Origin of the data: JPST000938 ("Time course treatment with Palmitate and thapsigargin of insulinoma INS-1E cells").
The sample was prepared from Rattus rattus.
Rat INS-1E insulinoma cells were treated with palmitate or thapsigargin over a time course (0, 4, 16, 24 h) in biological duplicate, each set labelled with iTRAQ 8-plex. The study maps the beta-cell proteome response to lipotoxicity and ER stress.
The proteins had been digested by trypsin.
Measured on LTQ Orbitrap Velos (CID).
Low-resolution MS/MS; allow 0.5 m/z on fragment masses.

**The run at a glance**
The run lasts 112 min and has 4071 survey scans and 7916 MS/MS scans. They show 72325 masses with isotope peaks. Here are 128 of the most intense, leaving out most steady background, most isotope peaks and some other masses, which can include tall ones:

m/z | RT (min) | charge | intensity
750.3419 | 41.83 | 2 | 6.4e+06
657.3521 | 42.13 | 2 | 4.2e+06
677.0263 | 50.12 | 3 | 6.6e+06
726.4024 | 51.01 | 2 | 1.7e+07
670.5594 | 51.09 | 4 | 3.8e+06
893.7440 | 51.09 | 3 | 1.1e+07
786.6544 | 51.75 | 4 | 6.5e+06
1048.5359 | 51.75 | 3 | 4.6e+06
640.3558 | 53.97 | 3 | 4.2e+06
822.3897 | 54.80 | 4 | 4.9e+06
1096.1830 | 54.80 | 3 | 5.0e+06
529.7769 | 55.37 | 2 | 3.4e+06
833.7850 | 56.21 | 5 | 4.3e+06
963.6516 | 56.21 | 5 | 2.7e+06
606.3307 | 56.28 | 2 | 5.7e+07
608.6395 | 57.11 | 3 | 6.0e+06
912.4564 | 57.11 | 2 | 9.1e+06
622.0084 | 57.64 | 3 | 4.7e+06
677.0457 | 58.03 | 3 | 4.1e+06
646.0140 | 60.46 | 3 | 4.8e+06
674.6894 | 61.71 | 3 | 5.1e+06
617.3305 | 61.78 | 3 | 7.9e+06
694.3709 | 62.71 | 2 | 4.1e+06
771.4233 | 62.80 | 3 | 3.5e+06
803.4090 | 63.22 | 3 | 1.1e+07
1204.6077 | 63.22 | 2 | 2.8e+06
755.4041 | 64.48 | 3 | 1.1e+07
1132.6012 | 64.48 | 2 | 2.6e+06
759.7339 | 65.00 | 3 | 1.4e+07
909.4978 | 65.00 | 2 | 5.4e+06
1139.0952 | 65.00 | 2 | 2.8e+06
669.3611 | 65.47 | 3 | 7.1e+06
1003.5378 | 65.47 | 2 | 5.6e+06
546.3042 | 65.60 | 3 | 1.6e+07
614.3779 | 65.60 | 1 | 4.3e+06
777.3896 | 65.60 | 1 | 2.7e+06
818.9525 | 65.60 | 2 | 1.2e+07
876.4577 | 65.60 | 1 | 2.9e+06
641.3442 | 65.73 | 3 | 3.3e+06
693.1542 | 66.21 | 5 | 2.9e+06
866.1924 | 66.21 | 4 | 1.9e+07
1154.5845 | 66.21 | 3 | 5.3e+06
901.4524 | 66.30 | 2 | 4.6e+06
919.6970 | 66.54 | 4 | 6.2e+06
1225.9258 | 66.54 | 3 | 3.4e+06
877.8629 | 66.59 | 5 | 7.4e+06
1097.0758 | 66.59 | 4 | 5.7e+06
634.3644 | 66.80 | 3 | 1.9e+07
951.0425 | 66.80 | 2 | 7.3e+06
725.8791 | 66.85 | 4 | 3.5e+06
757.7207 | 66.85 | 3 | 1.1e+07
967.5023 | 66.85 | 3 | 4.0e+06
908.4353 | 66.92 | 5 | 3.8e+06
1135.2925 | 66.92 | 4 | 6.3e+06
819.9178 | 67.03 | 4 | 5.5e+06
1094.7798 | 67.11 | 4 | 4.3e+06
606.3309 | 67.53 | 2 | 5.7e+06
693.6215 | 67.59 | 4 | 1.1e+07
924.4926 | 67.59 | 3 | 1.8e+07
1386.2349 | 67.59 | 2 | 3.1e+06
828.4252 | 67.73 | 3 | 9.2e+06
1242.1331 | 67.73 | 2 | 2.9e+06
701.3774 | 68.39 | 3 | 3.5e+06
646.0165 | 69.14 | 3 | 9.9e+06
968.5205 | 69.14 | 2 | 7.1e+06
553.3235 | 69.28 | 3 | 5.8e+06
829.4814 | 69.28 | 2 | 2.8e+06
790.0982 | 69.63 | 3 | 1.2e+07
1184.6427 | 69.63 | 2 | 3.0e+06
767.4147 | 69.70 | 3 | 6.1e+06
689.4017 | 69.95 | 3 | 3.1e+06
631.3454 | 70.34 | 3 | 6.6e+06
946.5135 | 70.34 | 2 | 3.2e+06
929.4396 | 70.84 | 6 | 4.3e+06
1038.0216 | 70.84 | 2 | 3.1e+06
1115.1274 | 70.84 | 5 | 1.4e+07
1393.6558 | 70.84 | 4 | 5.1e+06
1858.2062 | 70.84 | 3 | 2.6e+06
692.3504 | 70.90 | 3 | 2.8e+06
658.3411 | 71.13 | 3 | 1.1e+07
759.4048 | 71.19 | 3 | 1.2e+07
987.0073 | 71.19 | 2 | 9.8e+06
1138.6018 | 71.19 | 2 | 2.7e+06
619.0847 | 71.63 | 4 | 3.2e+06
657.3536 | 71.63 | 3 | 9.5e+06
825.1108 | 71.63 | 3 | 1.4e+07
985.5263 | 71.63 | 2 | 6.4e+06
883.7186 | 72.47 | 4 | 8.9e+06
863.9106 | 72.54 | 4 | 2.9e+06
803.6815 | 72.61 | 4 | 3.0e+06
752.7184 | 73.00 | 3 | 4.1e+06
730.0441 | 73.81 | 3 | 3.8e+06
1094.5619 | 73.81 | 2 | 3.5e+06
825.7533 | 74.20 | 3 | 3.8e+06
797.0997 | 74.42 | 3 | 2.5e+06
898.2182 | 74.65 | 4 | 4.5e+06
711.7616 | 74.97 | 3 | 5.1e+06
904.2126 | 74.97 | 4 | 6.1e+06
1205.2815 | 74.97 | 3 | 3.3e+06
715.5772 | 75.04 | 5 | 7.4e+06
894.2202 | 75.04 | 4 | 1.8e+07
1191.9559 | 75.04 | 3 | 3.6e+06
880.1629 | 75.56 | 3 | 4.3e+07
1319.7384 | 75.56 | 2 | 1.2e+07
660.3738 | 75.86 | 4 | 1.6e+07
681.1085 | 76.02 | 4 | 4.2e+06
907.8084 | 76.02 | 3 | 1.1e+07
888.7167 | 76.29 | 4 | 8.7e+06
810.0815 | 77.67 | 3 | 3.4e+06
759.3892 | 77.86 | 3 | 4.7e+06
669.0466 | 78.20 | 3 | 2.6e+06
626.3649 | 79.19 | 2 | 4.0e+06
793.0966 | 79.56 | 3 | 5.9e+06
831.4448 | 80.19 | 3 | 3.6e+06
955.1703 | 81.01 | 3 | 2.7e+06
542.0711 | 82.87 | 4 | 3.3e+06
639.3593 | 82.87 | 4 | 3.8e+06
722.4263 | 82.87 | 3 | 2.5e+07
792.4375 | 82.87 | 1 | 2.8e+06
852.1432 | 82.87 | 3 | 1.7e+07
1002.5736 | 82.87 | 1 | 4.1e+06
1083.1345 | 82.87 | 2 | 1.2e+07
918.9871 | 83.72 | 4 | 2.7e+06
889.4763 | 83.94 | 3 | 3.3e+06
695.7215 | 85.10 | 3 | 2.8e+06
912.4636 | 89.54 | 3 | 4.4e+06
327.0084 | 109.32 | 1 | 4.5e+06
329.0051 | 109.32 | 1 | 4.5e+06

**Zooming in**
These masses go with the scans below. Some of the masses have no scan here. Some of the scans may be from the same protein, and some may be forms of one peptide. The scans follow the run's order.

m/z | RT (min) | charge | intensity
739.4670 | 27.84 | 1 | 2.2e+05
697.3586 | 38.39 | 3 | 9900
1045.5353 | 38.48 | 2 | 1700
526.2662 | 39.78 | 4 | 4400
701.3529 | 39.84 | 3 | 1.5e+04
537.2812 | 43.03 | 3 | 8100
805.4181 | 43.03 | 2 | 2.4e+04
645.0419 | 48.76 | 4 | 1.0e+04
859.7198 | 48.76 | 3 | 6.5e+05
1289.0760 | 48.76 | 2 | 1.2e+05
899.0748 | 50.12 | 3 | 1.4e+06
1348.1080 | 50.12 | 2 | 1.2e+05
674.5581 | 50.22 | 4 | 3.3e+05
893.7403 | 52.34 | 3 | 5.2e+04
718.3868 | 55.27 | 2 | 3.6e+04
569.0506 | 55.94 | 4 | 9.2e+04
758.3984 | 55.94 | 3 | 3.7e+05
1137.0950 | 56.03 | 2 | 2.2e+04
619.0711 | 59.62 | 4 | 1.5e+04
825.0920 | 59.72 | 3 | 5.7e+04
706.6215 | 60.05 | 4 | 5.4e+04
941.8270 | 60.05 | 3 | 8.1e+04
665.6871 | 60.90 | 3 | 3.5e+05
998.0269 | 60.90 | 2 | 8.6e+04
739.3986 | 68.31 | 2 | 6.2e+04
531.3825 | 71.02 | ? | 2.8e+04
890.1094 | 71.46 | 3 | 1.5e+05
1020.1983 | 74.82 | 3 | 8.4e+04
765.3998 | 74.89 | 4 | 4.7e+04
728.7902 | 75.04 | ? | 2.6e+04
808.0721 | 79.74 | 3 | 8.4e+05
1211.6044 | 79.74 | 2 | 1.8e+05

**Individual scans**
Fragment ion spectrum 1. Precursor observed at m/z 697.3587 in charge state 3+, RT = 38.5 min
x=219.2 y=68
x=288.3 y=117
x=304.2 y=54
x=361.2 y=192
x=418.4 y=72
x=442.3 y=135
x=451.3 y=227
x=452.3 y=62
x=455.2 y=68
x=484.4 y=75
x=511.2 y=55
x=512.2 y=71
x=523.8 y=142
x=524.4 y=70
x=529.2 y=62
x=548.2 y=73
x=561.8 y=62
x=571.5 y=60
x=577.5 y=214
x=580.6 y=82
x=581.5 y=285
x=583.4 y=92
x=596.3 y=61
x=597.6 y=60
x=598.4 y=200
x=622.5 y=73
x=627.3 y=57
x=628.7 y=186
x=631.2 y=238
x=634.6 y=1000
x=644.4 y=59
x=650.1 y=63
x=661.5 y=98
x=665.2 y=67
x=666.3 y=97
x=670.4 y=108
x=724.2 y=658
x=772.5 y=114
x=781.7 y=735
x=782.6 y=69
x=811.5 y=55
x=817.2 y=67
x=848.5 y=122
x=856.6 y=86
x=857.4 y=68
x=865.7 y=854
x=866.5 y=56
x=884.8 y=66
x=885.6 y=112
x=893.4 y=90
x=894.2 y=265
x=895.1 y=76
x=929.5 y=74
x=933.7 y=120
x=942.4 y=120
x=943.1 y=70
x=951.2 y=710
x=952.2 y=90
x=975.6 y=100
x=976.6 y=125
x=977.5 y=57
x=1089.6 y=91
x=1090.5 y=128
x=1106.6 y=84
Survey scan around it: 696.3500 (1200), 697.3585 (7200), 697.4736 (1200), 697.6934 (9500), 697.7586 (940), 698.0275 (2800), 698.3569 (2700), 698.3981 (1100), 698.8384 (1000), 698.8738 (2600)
Best candidate: [Acetyl]-M[Oxidation]NGPADGEVDYK[iTRAQ8plex]K[iTRAQ8plex] (confidence 0.99)
From: INO80 complex subunit E (Ino80e, Q6AYH2, Rattus norvegicus)
Assignments:
y1	451.3
y2^2	442.3
y3^2	523.8
y4^2	581.5
y5^2	631.2
y7^2	724.2
y8^2	781.7
y9^2	817.2
y10^2	865.7
y10^3	577.5
y11^2	894.2
y12^2	951.2
y12^3	634.6
b2	304.2
b3	361.2
b5	529.2
b6	644.4
b9	929.5
y8-H2O^2	772.5
y10-H2O^2	856.6
b5-H2O	511.2
b5-NH3	512.2
y1+i	452.3

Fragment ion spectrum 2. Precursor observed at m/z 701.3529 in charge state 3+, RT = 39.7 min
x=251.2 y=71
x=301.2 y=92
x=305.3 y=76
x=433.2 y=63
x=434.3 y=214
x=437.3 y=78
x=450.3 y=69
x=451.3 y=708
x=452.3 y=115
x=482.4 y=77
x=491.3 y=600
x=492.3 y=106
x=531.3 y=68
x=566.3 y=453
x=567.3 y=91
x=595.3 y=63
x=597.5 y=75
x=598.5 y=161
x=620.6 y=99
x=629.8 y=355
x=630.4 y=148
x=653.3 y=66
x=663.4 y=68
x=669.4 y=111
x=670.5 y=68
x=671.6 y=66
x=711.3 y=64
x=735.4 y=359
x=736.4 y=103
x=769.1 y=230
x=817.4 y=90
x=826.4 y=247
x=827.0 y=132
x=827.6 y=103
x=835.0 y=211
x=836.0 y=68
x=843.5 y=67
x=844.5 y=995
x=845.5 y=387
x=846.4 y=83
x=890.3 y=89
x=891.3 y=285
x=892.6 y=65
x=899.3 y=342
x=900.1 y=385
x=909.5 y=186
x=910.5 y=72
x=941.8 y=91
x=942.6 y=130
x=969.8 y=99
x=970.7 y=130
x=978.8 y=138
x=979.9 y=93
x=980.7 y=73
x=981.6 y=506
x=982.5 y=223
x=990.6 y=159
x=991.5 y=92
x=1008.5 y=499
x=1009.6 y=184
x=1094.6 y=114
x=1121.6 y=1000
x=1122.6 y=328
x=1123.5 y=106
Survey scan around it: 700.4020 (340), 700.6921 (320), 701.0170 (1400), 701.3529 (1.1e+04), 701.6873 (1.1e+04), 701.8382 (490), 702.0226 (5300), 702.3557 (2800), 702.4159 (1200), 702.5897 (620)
Best candidate: [iTRAQ8plex]-EGEDSSVIHYDDK[iTRAQ8plex] (confidence 0.99)
From: Chromodomain-helicase-DNA-binding protein 4 (Chd4, E9PU01, Rattus norvegicus)
Assignments:
y1	451.3
y2	566.3
y4	844.5
y5	981.6
y6	1094.6
y7^2	597.5
y12^2	835.0
b1	434.3
b2	491.3
b4	735.4
b6	909.5
b7	1008.5
b8	1121.6
b9^2	629.8
b10^2	711.3
b11^2	769.1
b12^2	826.4
y3-H2O	663.4
b12-H2O^2	817.4
y1+i	452.3
b2+i	492.3
y2+i	567.3
b4+i	736.4
y4+i	845.5
b6+i	910.5
y5+i	982.5
b7+i	1009.6
b8+i	1122.6

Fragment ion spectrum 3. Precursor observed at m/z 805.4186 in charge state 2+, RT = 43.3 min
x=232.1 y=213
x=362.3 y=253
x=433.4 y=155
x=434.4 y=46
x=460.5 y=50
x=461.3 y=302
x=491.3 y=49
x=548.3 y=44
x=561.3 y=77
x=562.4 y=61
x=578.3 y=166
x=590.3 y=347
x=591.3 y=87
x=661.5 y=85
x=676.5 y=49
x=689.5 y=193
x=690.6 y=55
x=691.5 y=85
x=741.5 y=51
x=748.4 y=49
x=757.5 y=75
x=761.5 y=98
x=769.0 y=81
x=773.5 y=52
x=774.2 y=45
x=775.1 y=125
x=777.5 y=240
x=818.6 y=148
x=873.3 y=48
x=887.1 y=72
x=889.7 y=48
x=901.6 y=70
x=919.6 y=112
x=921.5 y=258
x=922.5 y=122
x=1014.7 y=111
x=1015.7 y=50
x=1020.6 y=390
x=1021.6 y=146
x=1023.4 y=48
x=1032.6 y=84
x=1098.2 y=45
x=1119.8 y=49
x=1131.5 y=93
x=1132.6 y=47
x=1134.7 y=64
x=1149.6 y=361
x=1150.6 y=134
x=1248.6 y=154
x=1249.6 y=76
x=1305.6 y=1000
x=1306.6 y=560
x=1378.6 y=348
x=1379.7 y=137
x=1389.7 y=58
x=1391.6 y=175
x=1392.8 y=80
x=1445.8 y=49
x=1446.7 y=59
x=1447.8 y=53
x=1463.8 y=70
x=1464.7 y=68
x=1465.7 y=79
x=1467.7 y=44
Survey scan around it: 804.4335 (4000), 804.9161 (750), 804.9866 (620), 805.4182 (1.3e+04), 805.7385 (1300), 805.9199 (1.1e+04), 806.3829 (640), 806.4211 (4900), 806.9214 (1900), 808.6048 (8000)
Best candidate: [iTRAQ8plex]-GVQ[Deamidated]VETISSGDGR (confidence 0.99)
From: Peptidyl-prolyl cis-trans isomerase FKBP1A (Fkbp1a, Q62658, Rattus norvegicus)
Assignments:
y2	232.1
y5	491.3
y6	578.3
y7	691.5
y9	921.5
y10	1020.6
y11	1149.6
y12	1248.6
b1	362.3
b2	461.3
b3	590.3
b4	689.5
b5	818.6
b6	919.6
b7	1032.6
b8	1119.8
b11	1378.6
y6-NH3	561.3
y11-H2O	1131.5
b6-H2O	901.6
b7-H2O	1014.7
a2	433.4
a4	661.5
b3+i	591.3
b4+i	690.6
y9+i	922.5
y10+i	1021.6
y11+i	1150.6
y12+i	1249.6
b11+i	1379.7

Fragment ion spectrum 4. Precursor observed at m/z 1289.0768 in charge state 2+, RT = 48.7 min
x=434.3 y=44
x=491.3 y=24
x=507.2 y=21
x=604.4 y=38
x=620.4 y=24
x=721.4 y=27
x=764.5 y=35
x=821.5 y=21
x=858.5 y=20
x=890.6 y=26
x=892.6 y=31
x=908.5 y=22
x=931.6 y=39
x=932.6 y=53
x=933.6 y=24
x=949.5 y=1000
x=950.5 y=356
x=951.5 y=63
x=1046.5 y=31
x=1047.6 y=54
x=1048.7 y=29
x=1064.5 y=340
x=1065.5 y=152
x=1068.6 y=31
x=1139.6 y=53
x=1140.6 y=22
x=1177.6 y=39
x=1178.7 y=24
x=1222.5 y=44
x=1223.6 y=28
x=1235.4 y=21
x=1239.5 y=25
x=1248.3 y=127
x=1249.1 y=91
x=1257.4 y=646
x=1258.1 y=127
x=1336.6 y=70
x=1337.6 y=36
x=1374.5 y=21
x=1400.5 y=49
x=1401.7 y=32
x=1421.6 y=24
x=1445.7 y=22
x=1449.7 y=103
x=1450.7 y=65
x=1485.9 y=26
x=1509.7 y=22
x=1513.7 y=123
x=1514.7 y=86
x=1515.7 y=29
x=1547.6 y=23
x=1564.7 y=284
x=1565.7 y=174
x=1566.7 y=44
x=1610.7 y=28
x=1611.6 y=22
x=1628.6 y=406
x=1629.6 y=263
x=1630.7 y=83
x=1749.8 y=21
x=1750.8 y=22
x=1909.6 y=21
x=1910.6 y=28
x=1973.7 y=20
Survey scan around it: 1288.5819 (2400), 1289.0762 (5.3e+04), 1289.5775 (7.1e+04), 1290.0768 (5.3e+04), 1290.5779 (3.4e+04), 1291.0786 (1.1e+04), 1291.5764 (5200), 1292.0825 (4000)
Best candidate: [iTRAQ8plex]-EGIC[Carbamidomethyl]GSC[Carbamidomethyl]AM[Oxidation]NIN[Deamidated]GGNTLAC[Carbamidomethyl]TR (confidence 0.99)
From: Succinate dehydrogenase [ubiquinone] iron-sulfur subunit, mitochondrial (Sdhb, P21913, Rattus norvegicus)
Assignments:
y4	507.2
y5	620.4
y6	721.4
y8	892.6
y9	949.5
y10	1064.5
y11	1177.6
y14	1509.7
b1	434.3
b2	491.3
b3	604.4
b4	764.5
b5	821.5
b6	908.5
b7	1068.6
b8	1139.6
b10	1400.5
b11	1513.7
b12	1628.6
y9-H2O	931.6
y10-H2O	1046.5
y10-NH3	1047.6
y13-NH3	1421.6
b6-H2O	890.6
b12-H2O	1610.7
y9+i	950.5
y10-NH3+i	1048.7
y10+i	1065.5
b8+i	1140.6
y11+i	1178.7
b10+i	1401.7
b11+i	1514.7
b12+i	1629.6

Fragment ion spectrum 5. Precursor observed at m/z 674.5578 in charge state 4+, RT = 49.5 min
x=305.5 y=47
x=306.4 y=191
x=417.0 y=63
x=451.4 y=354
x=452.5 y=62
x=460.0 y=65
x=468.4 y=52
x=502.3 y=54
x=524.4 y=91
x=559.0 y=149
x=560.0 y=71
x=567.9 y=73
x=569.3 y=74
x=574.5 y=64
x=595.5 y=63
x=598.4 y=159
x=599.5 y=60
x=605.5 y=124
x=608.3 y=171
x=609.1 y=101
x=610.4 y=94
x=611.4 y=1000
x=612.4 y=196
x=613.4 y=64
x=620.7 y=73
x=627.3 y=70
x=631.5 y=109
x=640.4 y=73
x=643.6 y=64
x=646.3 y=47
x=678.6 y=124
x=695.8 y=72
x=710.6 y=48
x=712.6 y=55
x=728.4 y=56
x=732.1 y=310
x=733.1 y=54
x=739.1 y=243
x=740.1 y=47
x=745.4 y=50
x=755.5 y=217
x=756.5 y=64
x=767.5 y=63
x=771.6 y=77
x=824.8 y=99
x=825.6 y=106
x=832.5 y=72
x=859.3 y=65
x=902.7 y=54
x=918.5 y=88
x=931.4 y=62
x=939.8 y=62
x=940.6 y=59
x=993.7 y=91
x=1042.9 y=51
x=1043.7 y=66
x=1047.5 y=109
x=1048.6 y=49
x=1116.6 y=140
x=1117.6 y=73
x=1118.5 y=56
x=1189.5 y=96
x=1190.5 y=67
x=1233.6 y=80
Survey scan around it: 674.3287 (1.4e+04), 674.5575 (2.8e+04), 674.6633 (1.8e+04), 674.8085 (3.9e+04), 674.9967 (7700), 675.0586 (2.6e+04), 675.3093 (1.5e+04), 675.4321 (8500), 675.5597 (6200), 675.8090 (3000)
Best candidate: [iTRAQ8plex]-TYADYESVNEC[Carbamidomethyl]M[Dioxidation]EGVC[Carbamidomethyl]K[iTRAQ8plex] (confidence 0.85)
From: Enhancer of rudimentary homolog (Erh, A0A8I6GLN9, Rattus norvegicus)
Assignments:
y1	451.4
y2	611.4
y2^2	306.4
y3	710.6
y4	767.5
y7^2	610.4
y9^2	732.1
y11^2	824.8
b2	569.3
b3	640.4
b4	755.5
b5	918.5
b6	1047.5
b6^2	524.4
b8	1233.6
b10^2	739.1
b14^2	993.7
b7-H2O	1116.6
b8-H2O^2	608.3
y1+i	452.5
b4+i	756.5
b6+i	1048.6
b7-H2O+i	1117.6

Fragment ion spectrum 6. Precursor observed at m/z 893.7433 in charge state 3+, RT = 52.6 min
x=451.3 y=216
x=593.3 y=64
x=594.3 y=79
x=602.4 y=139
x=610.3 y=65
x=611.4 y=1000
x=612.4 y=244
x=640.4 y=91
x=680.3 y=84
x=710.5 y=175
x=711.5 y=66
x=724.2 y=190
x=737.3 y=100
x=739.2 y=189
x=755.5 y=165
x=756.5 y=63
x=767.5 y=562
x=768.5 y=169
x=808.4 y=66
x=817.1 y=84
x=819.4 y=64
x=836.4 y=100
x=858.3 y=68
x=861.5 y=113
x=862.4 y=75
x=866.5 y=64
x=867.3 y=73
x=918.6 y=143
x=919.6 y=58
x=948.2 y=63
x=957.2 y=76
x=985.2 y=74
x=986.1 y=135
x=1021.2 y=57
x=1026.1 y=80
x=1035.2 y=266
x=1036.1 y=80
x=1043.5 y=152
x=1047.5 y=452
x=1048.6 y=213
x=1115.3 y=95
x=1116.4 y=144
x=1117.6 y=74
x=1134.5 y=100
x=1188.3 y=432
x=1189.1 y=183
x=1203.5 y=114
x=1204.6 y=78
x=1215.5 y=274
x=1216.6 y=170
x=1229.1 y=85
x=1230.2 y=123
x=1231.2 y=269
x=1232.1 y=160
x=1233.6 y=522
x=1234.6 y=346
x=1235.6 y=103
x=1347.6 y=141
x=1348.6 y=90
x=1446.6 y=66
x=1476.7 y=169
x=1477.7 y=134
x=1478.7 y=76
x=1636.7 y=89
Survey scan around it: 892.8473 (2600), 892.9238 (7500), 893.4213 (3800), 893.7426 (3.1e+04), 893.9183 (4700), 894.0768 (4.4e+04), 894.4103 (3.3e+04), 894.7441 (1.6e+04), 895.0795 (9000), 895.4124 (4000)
Compared with scan 5, the neutral mass is about 15.99 Da lighter. Shared peaks include scan 5's b5, b6, b8, b10^2, y1, y2, y3 and y4. Moved by the same mass, divided by the ion's charge: scan 5's y7^2 to 602.4, y9^2 to 724.2, y11^2 to 817.1.
Best candidate: [iTRAQ8plex]-TYADYESVNEC[Carbamidomethyl]M[Oxidation]EGVC[Carbamidomethyl]K[iTRAQ8plex] (confidence 0.99)
From: Enhancer of rudimentary homolog (Erh, A0A8I6GLN9, Rattus norvegicus)
Assignments:
y1	451.3
y2	611.4
y3	710.5
y4	767.5
y6	1043.5
y7	1203.5
y7^2	602.4
y9	1446.6
y9^2	724.2
y11^2	817.1
b3	640.4
b4	755.5
b5	918.6
b6	1047.5
b7	1134.5
b8	1233.6
b9	1347.6
b10	1476.7
b10^2	739.2
b11	1636.7
b13^2	957.2
b15^2	1035.2
b16^2	1115.3
y2-H2O	593.3
y2-NH3	594.3
b15-H2O^2	1026.1
y3+i	711.5
b4+i	756.5
y4+i	768.5
b5+i	919.6
b6+i	1048.6
y7+i	1204.6
b8+i	1234.6
b9+i	1348.6
b10+i	1477.7

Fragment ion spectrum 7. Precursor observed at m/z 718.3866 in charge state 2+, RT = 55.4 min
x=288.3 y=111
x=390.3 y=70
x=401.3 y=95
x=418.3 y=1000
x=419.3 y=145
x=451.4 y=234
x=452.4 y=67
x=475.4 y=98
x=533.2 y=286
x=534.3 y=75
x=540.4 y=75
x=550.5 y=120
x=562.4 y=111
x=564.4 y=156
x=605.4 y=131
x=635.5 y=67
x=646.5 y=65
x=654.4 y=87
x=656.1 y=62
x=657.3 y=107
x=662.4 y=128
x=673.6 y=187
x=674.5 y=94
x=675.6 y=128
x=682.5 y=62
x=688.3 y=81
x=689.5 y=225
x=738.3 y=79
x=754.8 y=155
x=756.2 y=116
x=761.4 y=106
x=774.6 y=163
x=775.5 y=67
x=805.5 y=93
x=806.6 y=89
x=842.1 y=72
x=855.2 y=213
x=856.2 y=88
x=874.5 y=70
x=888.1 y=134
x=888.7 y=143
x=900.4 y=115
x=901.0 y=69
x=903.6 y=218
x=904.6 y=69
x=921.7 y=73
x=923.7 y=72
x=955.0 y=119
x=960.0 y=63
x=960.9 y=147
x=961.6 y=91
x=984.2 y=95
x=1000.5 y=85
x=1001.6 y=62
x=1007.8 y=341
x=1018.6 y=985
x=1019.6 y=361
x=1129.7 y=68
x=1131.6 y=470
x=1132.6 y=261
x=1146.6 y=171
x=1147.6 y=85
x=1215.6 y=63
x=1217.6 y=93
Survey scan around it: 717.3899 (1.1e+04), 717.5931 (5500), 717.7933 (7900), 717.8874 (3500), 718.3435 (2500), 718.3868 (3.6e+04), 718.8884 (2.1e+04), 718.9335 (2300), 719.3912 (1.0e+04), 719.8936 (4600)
Best candidate: [iTRAQ8plex]-LGSLVENN[Deamidated]ER (confidence 0.60); alternatively [iTRAQ8plex]-LGSLVEN[Deamidated]NER (confidence 0.35)
The site of the modification is ambiguous.
From: Eukaryotic translation initiation factor 3 subunit C (Eif3c, B5DFC8, Rattus norvegicus)
Assignments, taking the likeliest candidate:
y3	419.3
y4	533.2
y5	662.4
y6	761.4
y7	874.5
y8	961.6
y9	1018.6
b1	418.3
b2	475.4
b3	562.4
b4	675.6
b5	774.6
b6	903.6
y3-H2O	401.3
a1	390.3
y4+i	534.3
b5+i	775.5
b6+i	904.6
y9+i	1019.6

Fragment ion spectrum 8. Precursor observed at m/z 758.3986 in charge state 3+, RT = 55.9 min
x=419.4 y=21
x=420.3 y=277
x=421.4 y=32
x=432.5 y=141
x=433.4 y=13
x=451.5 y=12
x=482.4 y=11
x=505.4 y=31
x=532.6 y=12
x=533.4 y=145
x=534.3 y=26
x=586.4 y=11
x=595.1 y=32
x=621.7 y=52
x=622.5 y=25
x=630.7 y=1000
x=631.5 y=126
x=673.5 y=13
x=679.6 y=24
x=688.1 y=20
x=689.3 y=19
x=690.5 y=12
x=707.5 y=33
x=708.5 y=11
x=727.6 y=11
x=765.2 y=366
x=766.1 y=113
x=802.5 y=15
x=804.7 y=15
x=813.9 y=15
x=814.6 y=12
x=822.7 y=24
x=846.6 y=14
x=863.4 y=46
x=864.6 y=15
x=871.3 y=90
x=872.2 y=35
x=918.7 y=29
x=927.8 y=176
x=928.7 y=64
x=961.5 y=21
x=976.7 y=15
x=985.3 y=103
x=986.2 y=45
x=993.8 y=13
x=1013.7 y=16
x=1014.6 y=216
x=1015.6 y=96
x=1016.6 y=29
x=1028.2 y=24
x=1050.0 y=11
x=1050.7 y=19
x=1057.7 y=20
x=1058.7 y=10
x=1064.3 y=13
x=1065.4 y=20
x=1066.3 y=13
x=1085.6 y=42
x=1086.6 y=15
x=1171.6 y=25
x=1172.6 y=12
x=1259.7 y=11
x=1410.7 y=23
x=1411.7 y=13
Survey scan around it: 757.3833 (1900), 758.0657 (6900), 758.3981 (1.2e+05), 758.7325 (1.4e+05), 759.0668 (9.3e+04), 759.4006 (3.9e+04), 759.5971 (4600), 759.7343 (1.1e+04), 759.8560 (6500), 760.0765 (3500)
Best candidate: [iTRAQ8plex]-DLPDGPDAPIDRQQYLR (confidence 0.99)
From: Synaptosomal-associated protein 29 (Snap29, F7FPA1, Rattus norvegicus)
Assignments:
y5	707.5
y6^2	432.5
y9^2	595.1
y10^2	630.7
y13^2	765.2
y14^2	822.7
y15^2	871.3
y16^2	927.8
b1	420.3
b2	533.4
b7	1014.6
b8	1085.6
b11	1410.7
y7-NH3	961.5
b15-NH3^2	985.3
a2	505.4
b1+i	421.4
y5+i	708.5
b7+i	1015.6
b8+i	1086.6
b11+i	1411.7

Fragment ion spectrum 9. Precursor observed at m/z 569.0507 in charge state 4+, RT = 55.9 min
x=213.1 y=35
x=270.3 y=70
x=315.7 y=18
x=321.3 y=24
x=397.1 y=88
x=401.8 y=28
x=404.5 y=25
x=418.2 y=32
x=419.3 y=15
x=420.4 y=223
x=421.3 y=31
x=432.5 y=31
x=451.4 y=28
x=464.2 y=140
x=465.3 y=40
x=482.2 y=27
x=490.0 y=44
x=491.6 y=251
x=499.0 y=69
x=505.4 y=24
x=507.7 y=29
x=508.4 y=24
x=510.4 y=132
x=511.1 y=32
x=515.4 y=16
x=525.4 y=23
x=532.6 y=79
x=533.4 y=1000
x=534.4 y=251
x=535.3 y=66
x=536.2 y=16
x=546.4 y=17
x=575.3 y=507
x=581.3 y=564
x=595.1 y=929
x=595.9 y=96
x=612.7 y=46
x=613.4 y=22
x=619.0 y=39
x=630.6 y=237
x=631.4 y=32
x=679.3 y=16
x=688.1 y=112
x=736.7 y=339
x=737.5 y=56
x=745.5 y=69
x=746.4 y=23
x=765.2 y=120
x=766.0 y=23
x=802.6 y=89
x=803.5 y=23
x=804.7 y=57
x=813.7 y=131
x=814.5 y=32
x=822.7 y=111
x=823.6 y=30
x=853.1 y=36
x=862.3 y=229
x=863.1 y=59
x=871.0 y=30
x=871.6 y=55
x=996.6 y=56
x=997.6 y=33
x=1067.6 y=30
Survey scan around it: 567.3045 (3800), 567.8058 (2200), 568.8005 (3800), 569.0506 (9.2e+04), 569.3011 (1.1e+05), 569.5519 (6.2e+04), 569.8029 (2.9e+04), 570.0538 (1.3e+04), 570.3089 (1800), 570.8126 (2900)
The same neutral mass as scan 8, in a different charge state and at about the same time. The peaks in common include scan 8's b1, b2, y9^2, y13^2, y14^2 and y15^2.
Best candidate: [iTRAQ8plex]-DLPDGPDAPIDRQQYLR (confidence 0.99)
From: Synaptosomal-associated protein 29 (Snap29, F7FPA1, Rattus norvegicus)
Assignments:
y3	451.4
y9^2	595.1
y9^3	397.1
y11^2	688.1
y12^2	736.7
y12^3	491.6
y13^2	765.2
y13^3	510.4
y14^2	822.7
y15^2	871.0
y15^3	581.3
b1	420.4
b2	533.4
b4	745.5
b5	802.6
y2-H2O	270.3
y14-H2O^2	813.7
y15-H2O^2	862.3
y15-H2O^3	575.3
b7-H2O	996.6
a2	505.4
y10^2 or b3	630.6
b1+i	421.3
b2+i	534.4
b4+i	746.4
b5+i	803.5
b7-H2O+i	997.6

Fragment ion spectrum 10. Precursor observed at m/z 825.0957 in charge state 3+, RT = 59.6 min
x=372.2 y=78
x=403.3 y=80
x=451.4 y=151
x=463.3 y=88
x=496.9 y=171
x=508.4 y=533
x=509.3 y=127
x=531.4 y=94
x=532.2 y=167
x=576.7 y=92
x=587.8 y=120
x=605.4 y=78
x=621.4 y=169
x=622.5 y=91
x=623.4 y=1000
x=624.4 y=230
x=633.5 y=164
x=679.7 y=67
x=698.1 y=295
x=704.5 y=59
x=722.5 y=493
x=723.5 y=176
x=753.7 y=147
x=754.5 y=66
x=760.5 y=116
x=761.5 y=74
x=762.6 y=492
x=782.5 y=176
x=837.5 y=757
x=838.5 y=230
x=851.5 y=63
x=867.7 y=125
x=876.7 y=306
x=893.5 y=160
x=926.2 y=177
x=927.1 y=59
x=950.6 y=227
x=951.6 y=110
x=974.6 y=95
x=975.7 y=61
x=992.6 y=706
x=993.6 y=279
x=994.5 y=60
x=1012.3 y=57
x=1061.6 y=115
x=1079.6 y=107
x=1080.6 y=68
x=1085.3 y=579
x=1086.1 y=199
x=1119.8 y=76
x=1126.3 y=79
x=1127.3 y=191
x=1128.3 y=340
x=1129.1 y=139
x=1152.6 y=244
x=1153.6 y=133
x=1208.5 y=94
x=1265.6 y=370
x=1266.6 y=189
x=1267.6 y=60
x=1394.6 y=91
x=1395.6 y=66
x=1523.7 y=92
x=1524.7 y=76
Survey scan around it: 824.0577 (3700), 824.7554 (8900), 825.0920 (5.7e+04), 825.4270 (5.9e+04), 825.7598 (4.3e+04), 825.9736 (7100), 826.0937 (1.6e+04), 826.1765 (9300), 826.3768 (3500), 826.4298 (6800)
Best candidate: [iTRAQ8plex]-SASATGNVC[Carbamidomethyl]IEEIDVDGK[iTRAQ8plex] (confidence 0.99)
From: Lamin-B1 (Lmnb1, P70615, Rattus norvegicus)
Assignments:
y1	451.4
y2	508.4
y3	623.4
y5	837.5
y6	950.6
y7	1079.6
b2	463.3
b4	621.4
b7	893.5
b8	992.6
b8^2	496.9
b9	1152.6
b10	1265.6
b10^2	633.5
b11	1394.6
b11^2	698.1
b12	1523.7
b12^2	762.6
b15^2	926.2
b17^2	1012.3
y3-H2O	605.4
y7-H2O	1061.6
y4 or b5	722.5
y13^2 or b14^2	876.7
b16-H2O^2 or b8-H2O	974.6
y2+i	509.3
b4+i	622.5
y3+i	624.4
y5+i	838.5
y6+i	951.6
b8+i	993.6
y7+i	1080.6
b9+i	1153.6
b10+i	1266.6
b11+i	1395.6
b12+i	1524.7

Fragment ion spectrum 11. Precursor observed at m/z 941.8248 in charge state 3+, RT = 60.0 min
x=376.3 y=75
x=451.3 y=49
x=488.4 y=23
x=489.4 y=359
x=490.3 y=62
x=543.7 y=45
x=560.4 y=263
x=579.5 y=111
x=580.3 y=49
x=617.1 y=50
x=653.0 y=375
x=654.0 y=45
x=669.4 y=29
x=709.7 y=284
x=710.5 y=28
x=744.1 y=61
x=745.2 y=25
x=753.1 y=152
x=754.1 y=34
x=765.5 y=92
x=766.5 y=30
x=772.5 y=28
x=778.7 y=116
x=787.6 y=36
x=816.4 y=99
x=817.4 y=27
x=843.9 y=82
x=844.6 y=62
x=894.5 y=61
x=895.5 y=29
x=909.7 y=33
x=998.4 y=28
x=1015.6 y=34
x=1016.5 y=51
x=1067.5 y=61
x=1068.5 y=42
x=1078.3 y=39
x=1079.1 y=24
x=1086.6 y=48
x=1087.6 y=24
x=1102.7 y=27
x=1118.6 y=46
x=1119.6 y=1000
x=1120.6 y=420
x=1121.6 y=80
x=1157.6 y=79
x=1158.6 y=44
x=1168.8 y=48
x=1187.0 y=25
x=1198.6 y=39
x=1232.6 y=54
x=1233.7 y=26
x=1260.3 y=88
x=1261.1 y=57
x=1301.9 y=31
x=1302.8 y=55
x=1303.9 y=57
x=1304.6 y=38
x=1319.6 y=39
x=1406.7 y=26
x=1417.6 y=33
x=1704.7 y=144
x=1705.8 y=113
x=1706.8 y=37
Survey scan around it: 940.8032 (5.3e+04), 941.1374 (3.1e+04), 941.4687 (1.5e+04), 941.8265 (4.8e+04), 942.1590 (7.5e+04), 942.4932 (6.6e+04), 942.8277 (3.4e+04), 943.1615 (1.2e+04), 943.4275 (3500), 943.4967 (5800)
Best candidate: [iTRAQ8plex]-AIPGEAGDAAM[Oxidation]LSSLPQEGQEK[iTRAQ8plex] (confidence 0.99)
From: Regulator of microtubule dynamics protein 3 (Rmdn3, Q66H15, Rattus norvegicus)
Assignments:
y1	451.3
y4	765.5
y5	894.5
y7	1119.6
y7^2	560.4
y8	1232.6
y9	1319.6
y10	1406.7
b1	376.3
b2	489.4
b5	772.5
b8	1015.6
b9	1086.6
b10	1157.6
b10^2	579.5
b11^2	653.0
b12	1417.6
b12^2	709.7
b13^2	753.1
b15	1704.7
y7-NH3	1102.7
b15-H2O^2	843.9
b2+i	490.3
y4+i	766.5
y5+i	895.5
b9+i	1087.6
y7+i	1120.6
b10+i	1158.6
y8+i	1233.7
b15+i	1705.8

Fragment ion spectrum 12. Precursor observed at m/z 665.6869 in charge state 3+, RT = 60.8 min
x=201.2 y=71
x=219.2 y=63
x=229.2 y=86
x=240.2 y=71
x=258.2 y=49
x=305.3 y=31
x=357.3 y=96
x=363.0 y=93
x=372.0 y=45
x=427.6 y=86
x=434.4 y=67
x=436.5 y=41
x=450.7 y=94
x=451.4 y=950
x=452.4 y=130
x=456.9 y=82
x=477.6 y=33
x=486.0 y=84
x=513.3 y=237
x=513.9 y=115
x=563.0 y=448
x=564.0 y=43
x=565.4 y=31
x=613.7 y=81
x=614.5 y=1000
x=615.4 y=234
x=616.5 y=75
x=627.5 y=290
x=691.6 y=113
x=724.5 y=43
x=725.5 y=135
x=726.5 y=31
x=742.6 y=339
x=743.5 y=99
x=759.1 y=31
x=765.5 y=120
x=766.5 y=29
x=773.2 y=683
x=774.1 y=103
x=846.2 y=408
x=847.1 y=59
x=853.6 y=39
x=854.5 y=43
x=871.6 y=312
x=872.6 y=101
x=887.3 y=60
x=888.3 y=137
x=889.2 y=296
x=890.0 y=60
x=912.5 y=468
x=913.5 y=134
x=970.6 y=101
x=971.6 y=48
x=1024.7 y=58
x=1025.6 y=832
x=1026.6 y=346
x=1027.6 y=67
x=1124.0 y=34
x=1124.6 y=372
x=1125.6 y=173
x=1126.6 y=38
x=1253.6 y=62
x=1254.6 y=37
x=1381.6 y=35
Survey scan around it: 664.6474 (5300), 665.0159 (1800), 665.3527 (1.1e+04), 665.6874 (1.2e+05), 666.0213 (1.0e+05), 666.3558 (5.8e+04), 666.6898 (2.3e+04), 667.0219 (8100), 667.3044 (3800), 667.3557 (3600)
Best candidate: [iTRAQ8plex]-ESEDFIVEQYK[iTRAQ8plex] (confidence 0.99)
From: DNA replication licensing factor MCM6 (Mcm6, A0ABK0L4H1, Rattus norvegicus)
Assignments:
y1	451.4
y2	614.5
y3	742.6
y3^2	372.0
y4	871.6
y4^2	436.5
y5	970.6
y5^2	486.0
b1	434.4
b4	765.5
b5	912.5
b5^2	456.9
b6	1025.6
b6^2	513.3
b7	1124.6
b7^2	563.0
b8	1253.6
b8^2	627.5
b9	1381.6
b9^2	691.6
b10^2	773.2
y3-H2O	724.5
y3-NH3	725.5
y4-H2O	853.6
y4-NH3	854.5
y1+i	452.4
y2+i	615.4
y3-NH3+i	726.5
y3+i	743.5
b4+i	766.5
y4+i	872.6
b5+i	913.5
y5+i	971.6
b6+i	1026.6
b7+i	1125.6
b8+i	1254.6

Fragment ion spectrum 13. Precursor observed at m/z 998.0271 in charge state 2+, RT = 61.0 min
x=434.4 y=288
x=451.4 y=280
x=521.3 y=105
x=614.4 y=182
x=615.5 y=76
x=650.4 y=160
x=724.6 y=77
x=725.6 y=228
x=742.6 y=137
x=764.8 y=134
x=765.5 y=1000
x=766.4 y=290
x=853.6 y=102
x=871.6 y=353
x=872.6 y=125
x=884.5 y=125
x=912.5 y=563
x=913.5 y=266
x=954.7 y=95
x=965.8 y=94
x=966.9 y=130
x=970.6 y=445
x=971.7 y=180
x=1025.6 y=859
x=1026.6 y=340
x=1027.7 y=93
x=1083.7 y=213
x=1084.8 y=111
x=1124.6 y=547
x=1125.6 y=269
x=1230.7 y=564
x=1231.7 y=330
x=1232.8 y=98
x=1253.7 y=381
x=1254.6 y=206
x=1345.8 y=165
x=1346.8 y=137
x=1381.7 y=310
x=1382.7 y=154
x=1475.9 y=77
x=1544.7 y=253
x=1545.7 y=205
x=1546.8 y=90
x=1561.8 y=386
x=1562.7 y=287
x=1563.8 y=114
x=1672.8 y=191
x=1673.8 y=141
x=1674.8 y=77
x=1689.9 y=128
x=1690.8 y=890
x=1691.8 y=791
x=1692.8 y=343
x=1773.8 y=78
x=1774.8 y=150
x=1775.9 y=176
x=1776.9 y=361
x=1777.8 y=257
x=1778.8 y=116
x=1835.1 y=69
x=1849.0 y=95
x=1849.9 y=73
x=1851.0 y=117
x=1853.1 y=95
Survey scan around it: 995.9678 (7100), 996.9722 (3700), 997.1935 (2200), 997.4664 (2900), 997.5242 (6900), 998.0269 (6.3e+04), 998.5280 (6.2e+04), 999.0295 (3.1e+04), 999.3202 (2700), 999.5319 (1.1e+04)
The same neutral mass as scan 12, at another charge and at about the same time. The peaks in common include that scan's b7, b8, b9, y1, y2, y3, y4 and y5.
Best candidate: [iTRAQ8plex]-ESEDFIVEQYK[iTRAQ8plex] (confidence 0.99)
From: DNA replication licensing factor MCM6 (Mcm6, A0ABK0L4H1, Rattus norvegicus)
Assignments:
y1	451.4
y2	614.4
y3	742.6
y4	871.6
y5	970.6
y6	1083.7
y7	1230.7
y8	1345.8
y10	1561.8
b1	434.4
b2	521.3
b3	650.4
b4	765.5
b5	912.5
b6	1025.6
b7	1124.6
b8	1253.7
b9	1381.7
b10	1544.7
y3-H2O	724.6
y3-NH3	725.6
y4-H2O	853.6
a5	884.5
y2+i	615.5
b4+i	766.4
y4+i	872.6
b5+i	913.5
y5+i	971.7
b6+i	1026.6
y6+i	1084.8
b7+i	1125.6
y7+i	1231.7
b8+i	1254.6
y8+i	1346.8
b9+i	1382.7
b10+i	1545.7
y10+i	1562.7

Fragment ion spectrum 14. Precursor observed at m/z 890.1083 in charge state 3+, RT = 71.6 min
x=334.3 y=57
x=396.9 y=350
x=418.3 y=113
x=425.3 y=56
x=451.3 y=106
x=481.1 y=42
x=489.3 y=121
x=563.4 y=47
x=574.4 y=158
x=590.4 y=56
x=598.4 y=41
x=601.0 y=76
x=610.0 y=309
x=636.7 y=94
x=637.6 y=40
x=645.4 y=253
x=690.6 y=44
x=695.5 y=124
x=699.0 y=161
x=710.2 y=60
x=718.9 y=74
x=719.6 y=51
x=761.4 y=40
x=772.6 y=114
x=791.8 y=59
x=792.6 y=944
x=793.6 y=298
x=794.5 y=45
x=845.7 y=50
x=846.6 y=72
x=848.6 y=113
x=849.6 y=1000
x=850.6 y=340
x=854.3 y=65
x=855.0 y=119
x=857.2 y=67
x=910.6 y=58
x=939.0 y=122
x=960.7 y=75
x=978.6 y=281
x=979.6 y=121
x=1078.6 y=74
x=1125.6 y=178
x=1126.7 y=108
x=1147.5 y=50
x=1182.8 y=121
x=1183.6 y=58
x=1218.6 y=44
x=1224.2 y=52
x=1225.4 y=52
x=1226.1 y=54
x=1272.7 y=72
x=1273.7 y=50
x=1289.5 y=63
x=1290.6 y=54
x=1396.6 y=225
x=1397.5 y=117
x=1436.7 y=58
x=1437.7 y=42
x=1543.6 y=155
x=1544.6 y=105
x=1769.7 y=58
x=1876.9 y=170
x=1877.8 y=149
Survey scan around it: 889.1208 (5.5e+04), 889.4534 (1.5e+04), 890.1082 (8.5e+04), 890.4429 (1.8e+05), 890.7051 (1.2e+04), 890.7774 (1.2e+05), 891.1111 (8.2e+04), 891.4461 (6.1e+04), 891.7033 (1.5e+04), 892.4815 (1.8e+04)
Best candidate: not identified

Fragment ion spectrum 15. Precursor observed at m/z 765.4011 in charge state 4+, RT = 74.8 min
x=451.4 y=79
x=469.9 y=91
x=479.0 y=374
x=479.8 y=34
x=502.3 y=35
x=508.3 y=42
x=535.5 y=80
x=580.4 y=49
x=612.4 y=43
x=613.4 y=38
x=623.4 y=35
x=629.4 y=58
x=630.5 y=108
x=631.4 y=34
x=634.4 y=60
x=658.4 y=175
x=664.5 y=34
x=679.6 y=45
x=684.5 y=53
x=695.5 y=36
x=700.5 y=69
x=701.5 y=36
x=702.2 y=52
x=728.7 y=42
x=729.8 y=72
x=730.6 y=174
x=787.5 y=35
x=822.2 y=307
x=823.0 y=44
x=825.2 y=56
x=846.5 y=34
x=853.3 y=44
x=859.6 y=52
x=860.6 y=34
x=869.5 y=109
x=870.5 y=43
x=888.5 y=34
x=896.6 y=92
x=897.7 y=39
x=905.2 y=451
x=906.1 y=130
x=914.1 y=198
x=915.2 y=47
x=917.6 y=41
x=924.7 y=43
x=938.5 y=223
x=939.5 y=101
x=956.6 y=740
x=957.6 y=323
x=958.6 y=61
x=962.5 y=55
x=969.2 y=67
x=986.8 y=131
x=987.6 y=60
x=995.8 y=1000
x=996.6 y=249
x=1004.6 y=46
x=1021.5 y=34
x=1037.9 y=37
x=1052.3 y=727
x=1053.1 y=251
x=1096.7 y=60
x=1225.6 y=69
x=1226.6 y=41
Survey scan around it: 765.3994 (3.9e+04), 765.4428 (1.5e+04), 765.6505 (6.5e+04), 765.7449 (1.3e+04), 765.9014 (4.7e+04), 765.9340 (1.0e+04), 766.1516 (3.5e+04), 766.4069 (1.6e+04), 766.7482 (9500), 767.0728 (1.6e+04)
Best candidate: [iTRAQ8plex]-YYLNDLDRVADPSYLPTQQDVLR (confidence 0.99)
From: Guanine nucleotide-binding protein G(q) subunit alpha (Gnaq, P82471, Rattus norvegicus)
Assignments:
y4	502.3
y5	630.5
y7	859.6
y8	956.6
y8^2	479.0
y17^3	658.4
b11^2	822.2
b13^2	914.1
b14^2	995.8
b15^2	1052.3
y5-H2O	612.4
y8-H2O	938.5
b13-H2O^2	905.2
b14-H2O^2 or y17^2	986.8
y7+i	860.6
y8-H2O+i	939.5
y8+i	957.6

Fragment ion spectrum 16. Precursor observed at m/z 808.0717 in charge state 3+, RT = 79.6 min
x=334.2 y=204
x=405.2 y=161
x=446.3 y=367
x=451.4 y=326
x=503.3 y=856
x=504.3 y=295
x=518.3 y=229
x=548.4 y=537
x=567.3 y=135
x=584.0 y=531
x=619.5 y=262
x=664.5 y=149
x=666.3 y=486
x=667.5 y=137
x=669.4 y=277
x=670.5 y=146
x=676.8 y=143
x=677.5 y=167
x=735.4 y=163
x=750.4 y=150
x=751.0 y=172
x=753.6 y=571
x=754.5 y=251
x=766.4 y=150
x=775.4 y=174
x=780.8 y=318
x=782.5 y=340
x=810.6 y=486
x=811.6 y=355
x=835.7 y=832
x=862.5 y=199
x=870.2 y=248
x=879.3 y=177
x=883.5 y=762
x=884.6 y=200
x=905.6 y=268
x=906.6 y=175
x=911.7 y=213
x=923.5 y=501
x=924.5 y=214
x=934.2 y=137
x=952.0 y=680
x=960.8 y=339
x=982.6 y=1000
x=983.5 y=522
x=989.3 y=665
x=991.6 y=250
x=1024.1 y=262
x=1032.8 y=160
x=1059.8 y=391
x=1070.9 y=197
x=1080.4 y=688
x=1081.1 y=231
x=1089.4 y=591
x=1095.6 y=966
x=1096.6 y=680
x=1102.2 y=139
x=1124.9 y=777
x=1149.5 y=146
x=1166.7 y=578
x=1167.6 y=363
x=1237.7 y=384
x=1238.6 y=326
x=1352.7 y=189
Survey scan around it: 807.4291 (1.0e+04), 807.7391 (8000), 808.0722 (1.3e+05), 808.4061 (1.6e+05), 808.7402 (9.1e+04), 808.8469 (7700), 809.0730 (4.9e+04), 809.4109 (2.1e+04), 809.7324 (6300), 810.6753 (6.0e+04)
Best candidate: [iTRAQ8plex]-FDC[Carbamidomethyl]GVVIAADM[Oxidation]LGSYGSLAR (confidence 0.99)
From: Proteasome subunit beta type-4 (Psmb4, G3V8U9, Rattus norvegicus)
Assignments:
y4	446.3
y5	503.3
y6	666.3
y7	753.6
y8	810.6
y9	923.5
y13^2	664.5
b2	567.3
b5	883.5
b6	982.6
b7	1095.6
b8	1166.7
b9	1237.7
b10	1352.7
b10^2	676.8
b11^2	750.4
b13^2	835.7
b14^2	879.3
b15^2	960.8
b16^2	989.3
b17^2	1032.8
b18^2	1089.4
b19^2	1124.9
y7-H2O	735.4
y9-H2O	905.6
b4-H2O	766.4
y5+i	504.3
y6+i	667.5
y7+i	754.5
b5+i	884.6
y9-H2O+i	906.6
y9+i	924.5
b6+i	983.5
b7+i	1096.6
b8+i	1167.6
b9+i	1238.6

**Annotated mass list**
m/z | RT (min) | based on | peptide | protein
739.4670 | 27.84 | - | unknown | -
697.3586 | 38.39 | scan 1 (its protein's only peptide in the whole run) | [Acetyl]-M[Oxidation]NGPADGEVDYK[iTRAQ8plex]K[iTRAQ8plex] | Ino80e (rests on one peptide)
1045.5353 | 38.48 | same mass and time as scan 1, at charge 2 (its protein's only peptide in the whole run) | [Acetyl]-M[Oxidation]NGPADGEVDYK[iTRAQ8plex]K[iTRAQ8plex] | Ino80e (rests on one peptide)
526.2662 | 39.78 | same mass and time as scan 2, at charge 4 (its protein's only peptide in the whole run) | [iTRAQ8plex]-EGEDSSVIHYDDK[iTRAQ8plex] | Chd4 (rests on one peptide)
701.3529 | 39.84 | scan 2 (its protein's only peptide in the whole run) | [iTRAQ8plex]-EGEDSSVIHYDDK[iTRAQ8plex] | Chd4 (rests on one peptide)
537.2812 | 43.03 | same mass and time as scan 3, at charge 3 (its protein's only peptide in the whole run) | [iTRAQ8plex]-GVQ[Deamidated]VETISSGDGR | Fkbp1a (rests on one peptide)
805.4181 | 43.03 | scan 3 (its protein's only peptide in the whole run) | [iTRAQ8plex]-GVQ[Deamidated]VETISSGDGR | Fkbp1a (rests on one peptide)
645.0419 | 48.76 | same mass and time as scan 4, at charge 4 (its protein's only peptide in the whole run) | [iTRAQ8plex]-EGIC[Carbamidomethyl]GSC[Carbamidomethyl]AM[Oxidation]NIN[Deamidated]GGNTLAC[Carbamidomethyl]TR | Sdhb (rests on one peptide)
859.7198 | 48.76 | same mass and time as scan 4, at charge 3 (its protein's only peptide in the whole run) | [iTRAQ8plex]-EGIC[Carbamidomethyl]GSC[Carbamidomethyl]AM[Oxidation]NIN[Deamidated]GGNTLAC[Carbamidomethyl]TR | Sdhb (rests on one peptide)
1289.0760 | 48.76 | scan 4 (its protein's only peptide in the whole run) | [iTRAQ8plex]-EGIC[Carbamidomethyl]GSC[Carbamidomethyl]AM[Oxidation]NIN[Deamidated]GGNTLAC[Carbamidomethyl]TR | Sdhb (rests on one peptide)
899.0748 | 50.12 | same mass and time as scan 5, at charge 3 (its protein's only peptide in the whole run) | [iTRAQ8plex]-TYADYESVNEC[Carbamidomethyl]M[Dioxidation]EGVC[Carbamidomethyl]K[iTRAQ8plex] | Erh (rests on one peptide)
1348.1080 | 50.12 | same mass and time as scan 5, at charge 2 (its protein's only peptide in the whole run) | [iTRAQ8plex]-TYADYESVNEC[Carbamidomethyl]M[Dioxidation]EGVC[Carbamidomethyl]K[iTRAQ8plex] | Erh (rests on one peptide)
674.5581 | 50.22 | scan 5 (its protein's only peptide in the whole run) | [iTRAQ8plex]-TYADYESVNEC[Carbamidomethyl]M[Dioxidation]EGVC[Carbamidomethyl]K[iTRAQ8plex] | Erh (rests on one peptide)
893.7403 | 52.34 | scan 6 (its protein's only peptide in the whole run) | [iTRAQ8plex]-TYADYESVNEC[Carbamidomethyl]M[Oxidation]EGVC[Carbamidomethyl]K[iTRAQ8plex] | Erh (rests on one peptide)
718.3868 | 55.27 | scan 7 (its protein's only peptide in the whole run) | [iTRAQ8plex]-LGSLVENN[Deamidated]ER (site uncertain) | Eif3c (rests on one peptide)
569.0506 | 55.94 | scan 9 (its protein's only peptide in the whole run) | [iTRAQ8plex]-DLPDGPDAPIDRQQYLR | Snap29 (rests on one peptide)
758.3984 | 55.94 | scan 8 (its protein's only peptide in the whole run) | [iTRAQ8plex]-DLPDGPDAPIDRQQYLR | Snap29 (rests on one peptide)
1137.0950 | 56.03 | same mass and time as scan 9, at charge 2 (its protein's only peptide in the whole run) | [iTRAQ8plex]-DLPDGPDAPIDRQQYLR | Snap29 (rests on one peptide)
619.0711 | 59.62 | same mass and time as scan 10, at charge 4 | [iTRAQ8plex]-SASATGNVC[Carbamidomethyl]IEEIDVDGK[iTRAQ8plex] | Lmnb1
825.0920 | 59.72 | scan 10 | [iTRAQ8plex]-SASATGNVC[Carbamidomethyl]IEEIDVDGK[iTRAQ8plex] | Lmnb1
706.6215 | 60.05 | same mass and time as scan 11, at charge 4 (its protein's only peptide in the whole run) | [iTRAQ8plex]-AIPGEAGDAAM[Oxidation]LSSLPQEGQEK[iTRAQ8plex] | Rmdn3 (rests on one peptide)
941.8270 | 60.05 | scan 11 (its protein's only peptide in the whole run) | [iTRAQ8plex]-AIPGEAGDAAM[Oxidation]LSSLPQEGQEK[iTRAQ8plex] | Rmdn3 (rests on one peptide)
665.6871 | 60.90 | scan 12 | [iTRAQ8plex]-ESEDFIVEQYK[iTRAQ8plex] | Mcm6
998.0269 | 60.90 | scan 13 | [iTRAQ8plex]-ESEDFIVEQYK[iTRAQ8plex] | Mcm6
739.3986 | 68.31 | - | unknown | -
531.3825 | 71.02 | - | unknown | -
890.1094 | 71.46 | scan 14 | unknown | -
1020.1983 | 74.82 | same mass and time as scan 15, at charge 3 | [iTRAQ8plex]-YYLNDLDRVADPSYLPTQQDVLR | Gnaq
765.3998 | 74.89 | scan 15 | [iTRAQ8plex]-YYLNDLDRVADPSYLPTQQDVLR | Gnaq
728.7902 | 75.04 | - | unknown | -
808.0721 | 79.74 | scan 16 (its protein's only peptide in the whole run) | [iTRAQ8plex]-FDC[Carbamidomethyl]GVVIAADM[Oxidation]LGSYGSLAR | Psmb4 (rests on one peptide)
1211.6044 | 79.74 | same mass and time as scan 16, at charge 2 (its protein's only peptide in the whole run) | [iTRAQ8plex]-FDC[Carbamidomethyl]GVVIAADM[Oxidation]LGSYGSLAR | Psmb4 (rests on one peptide)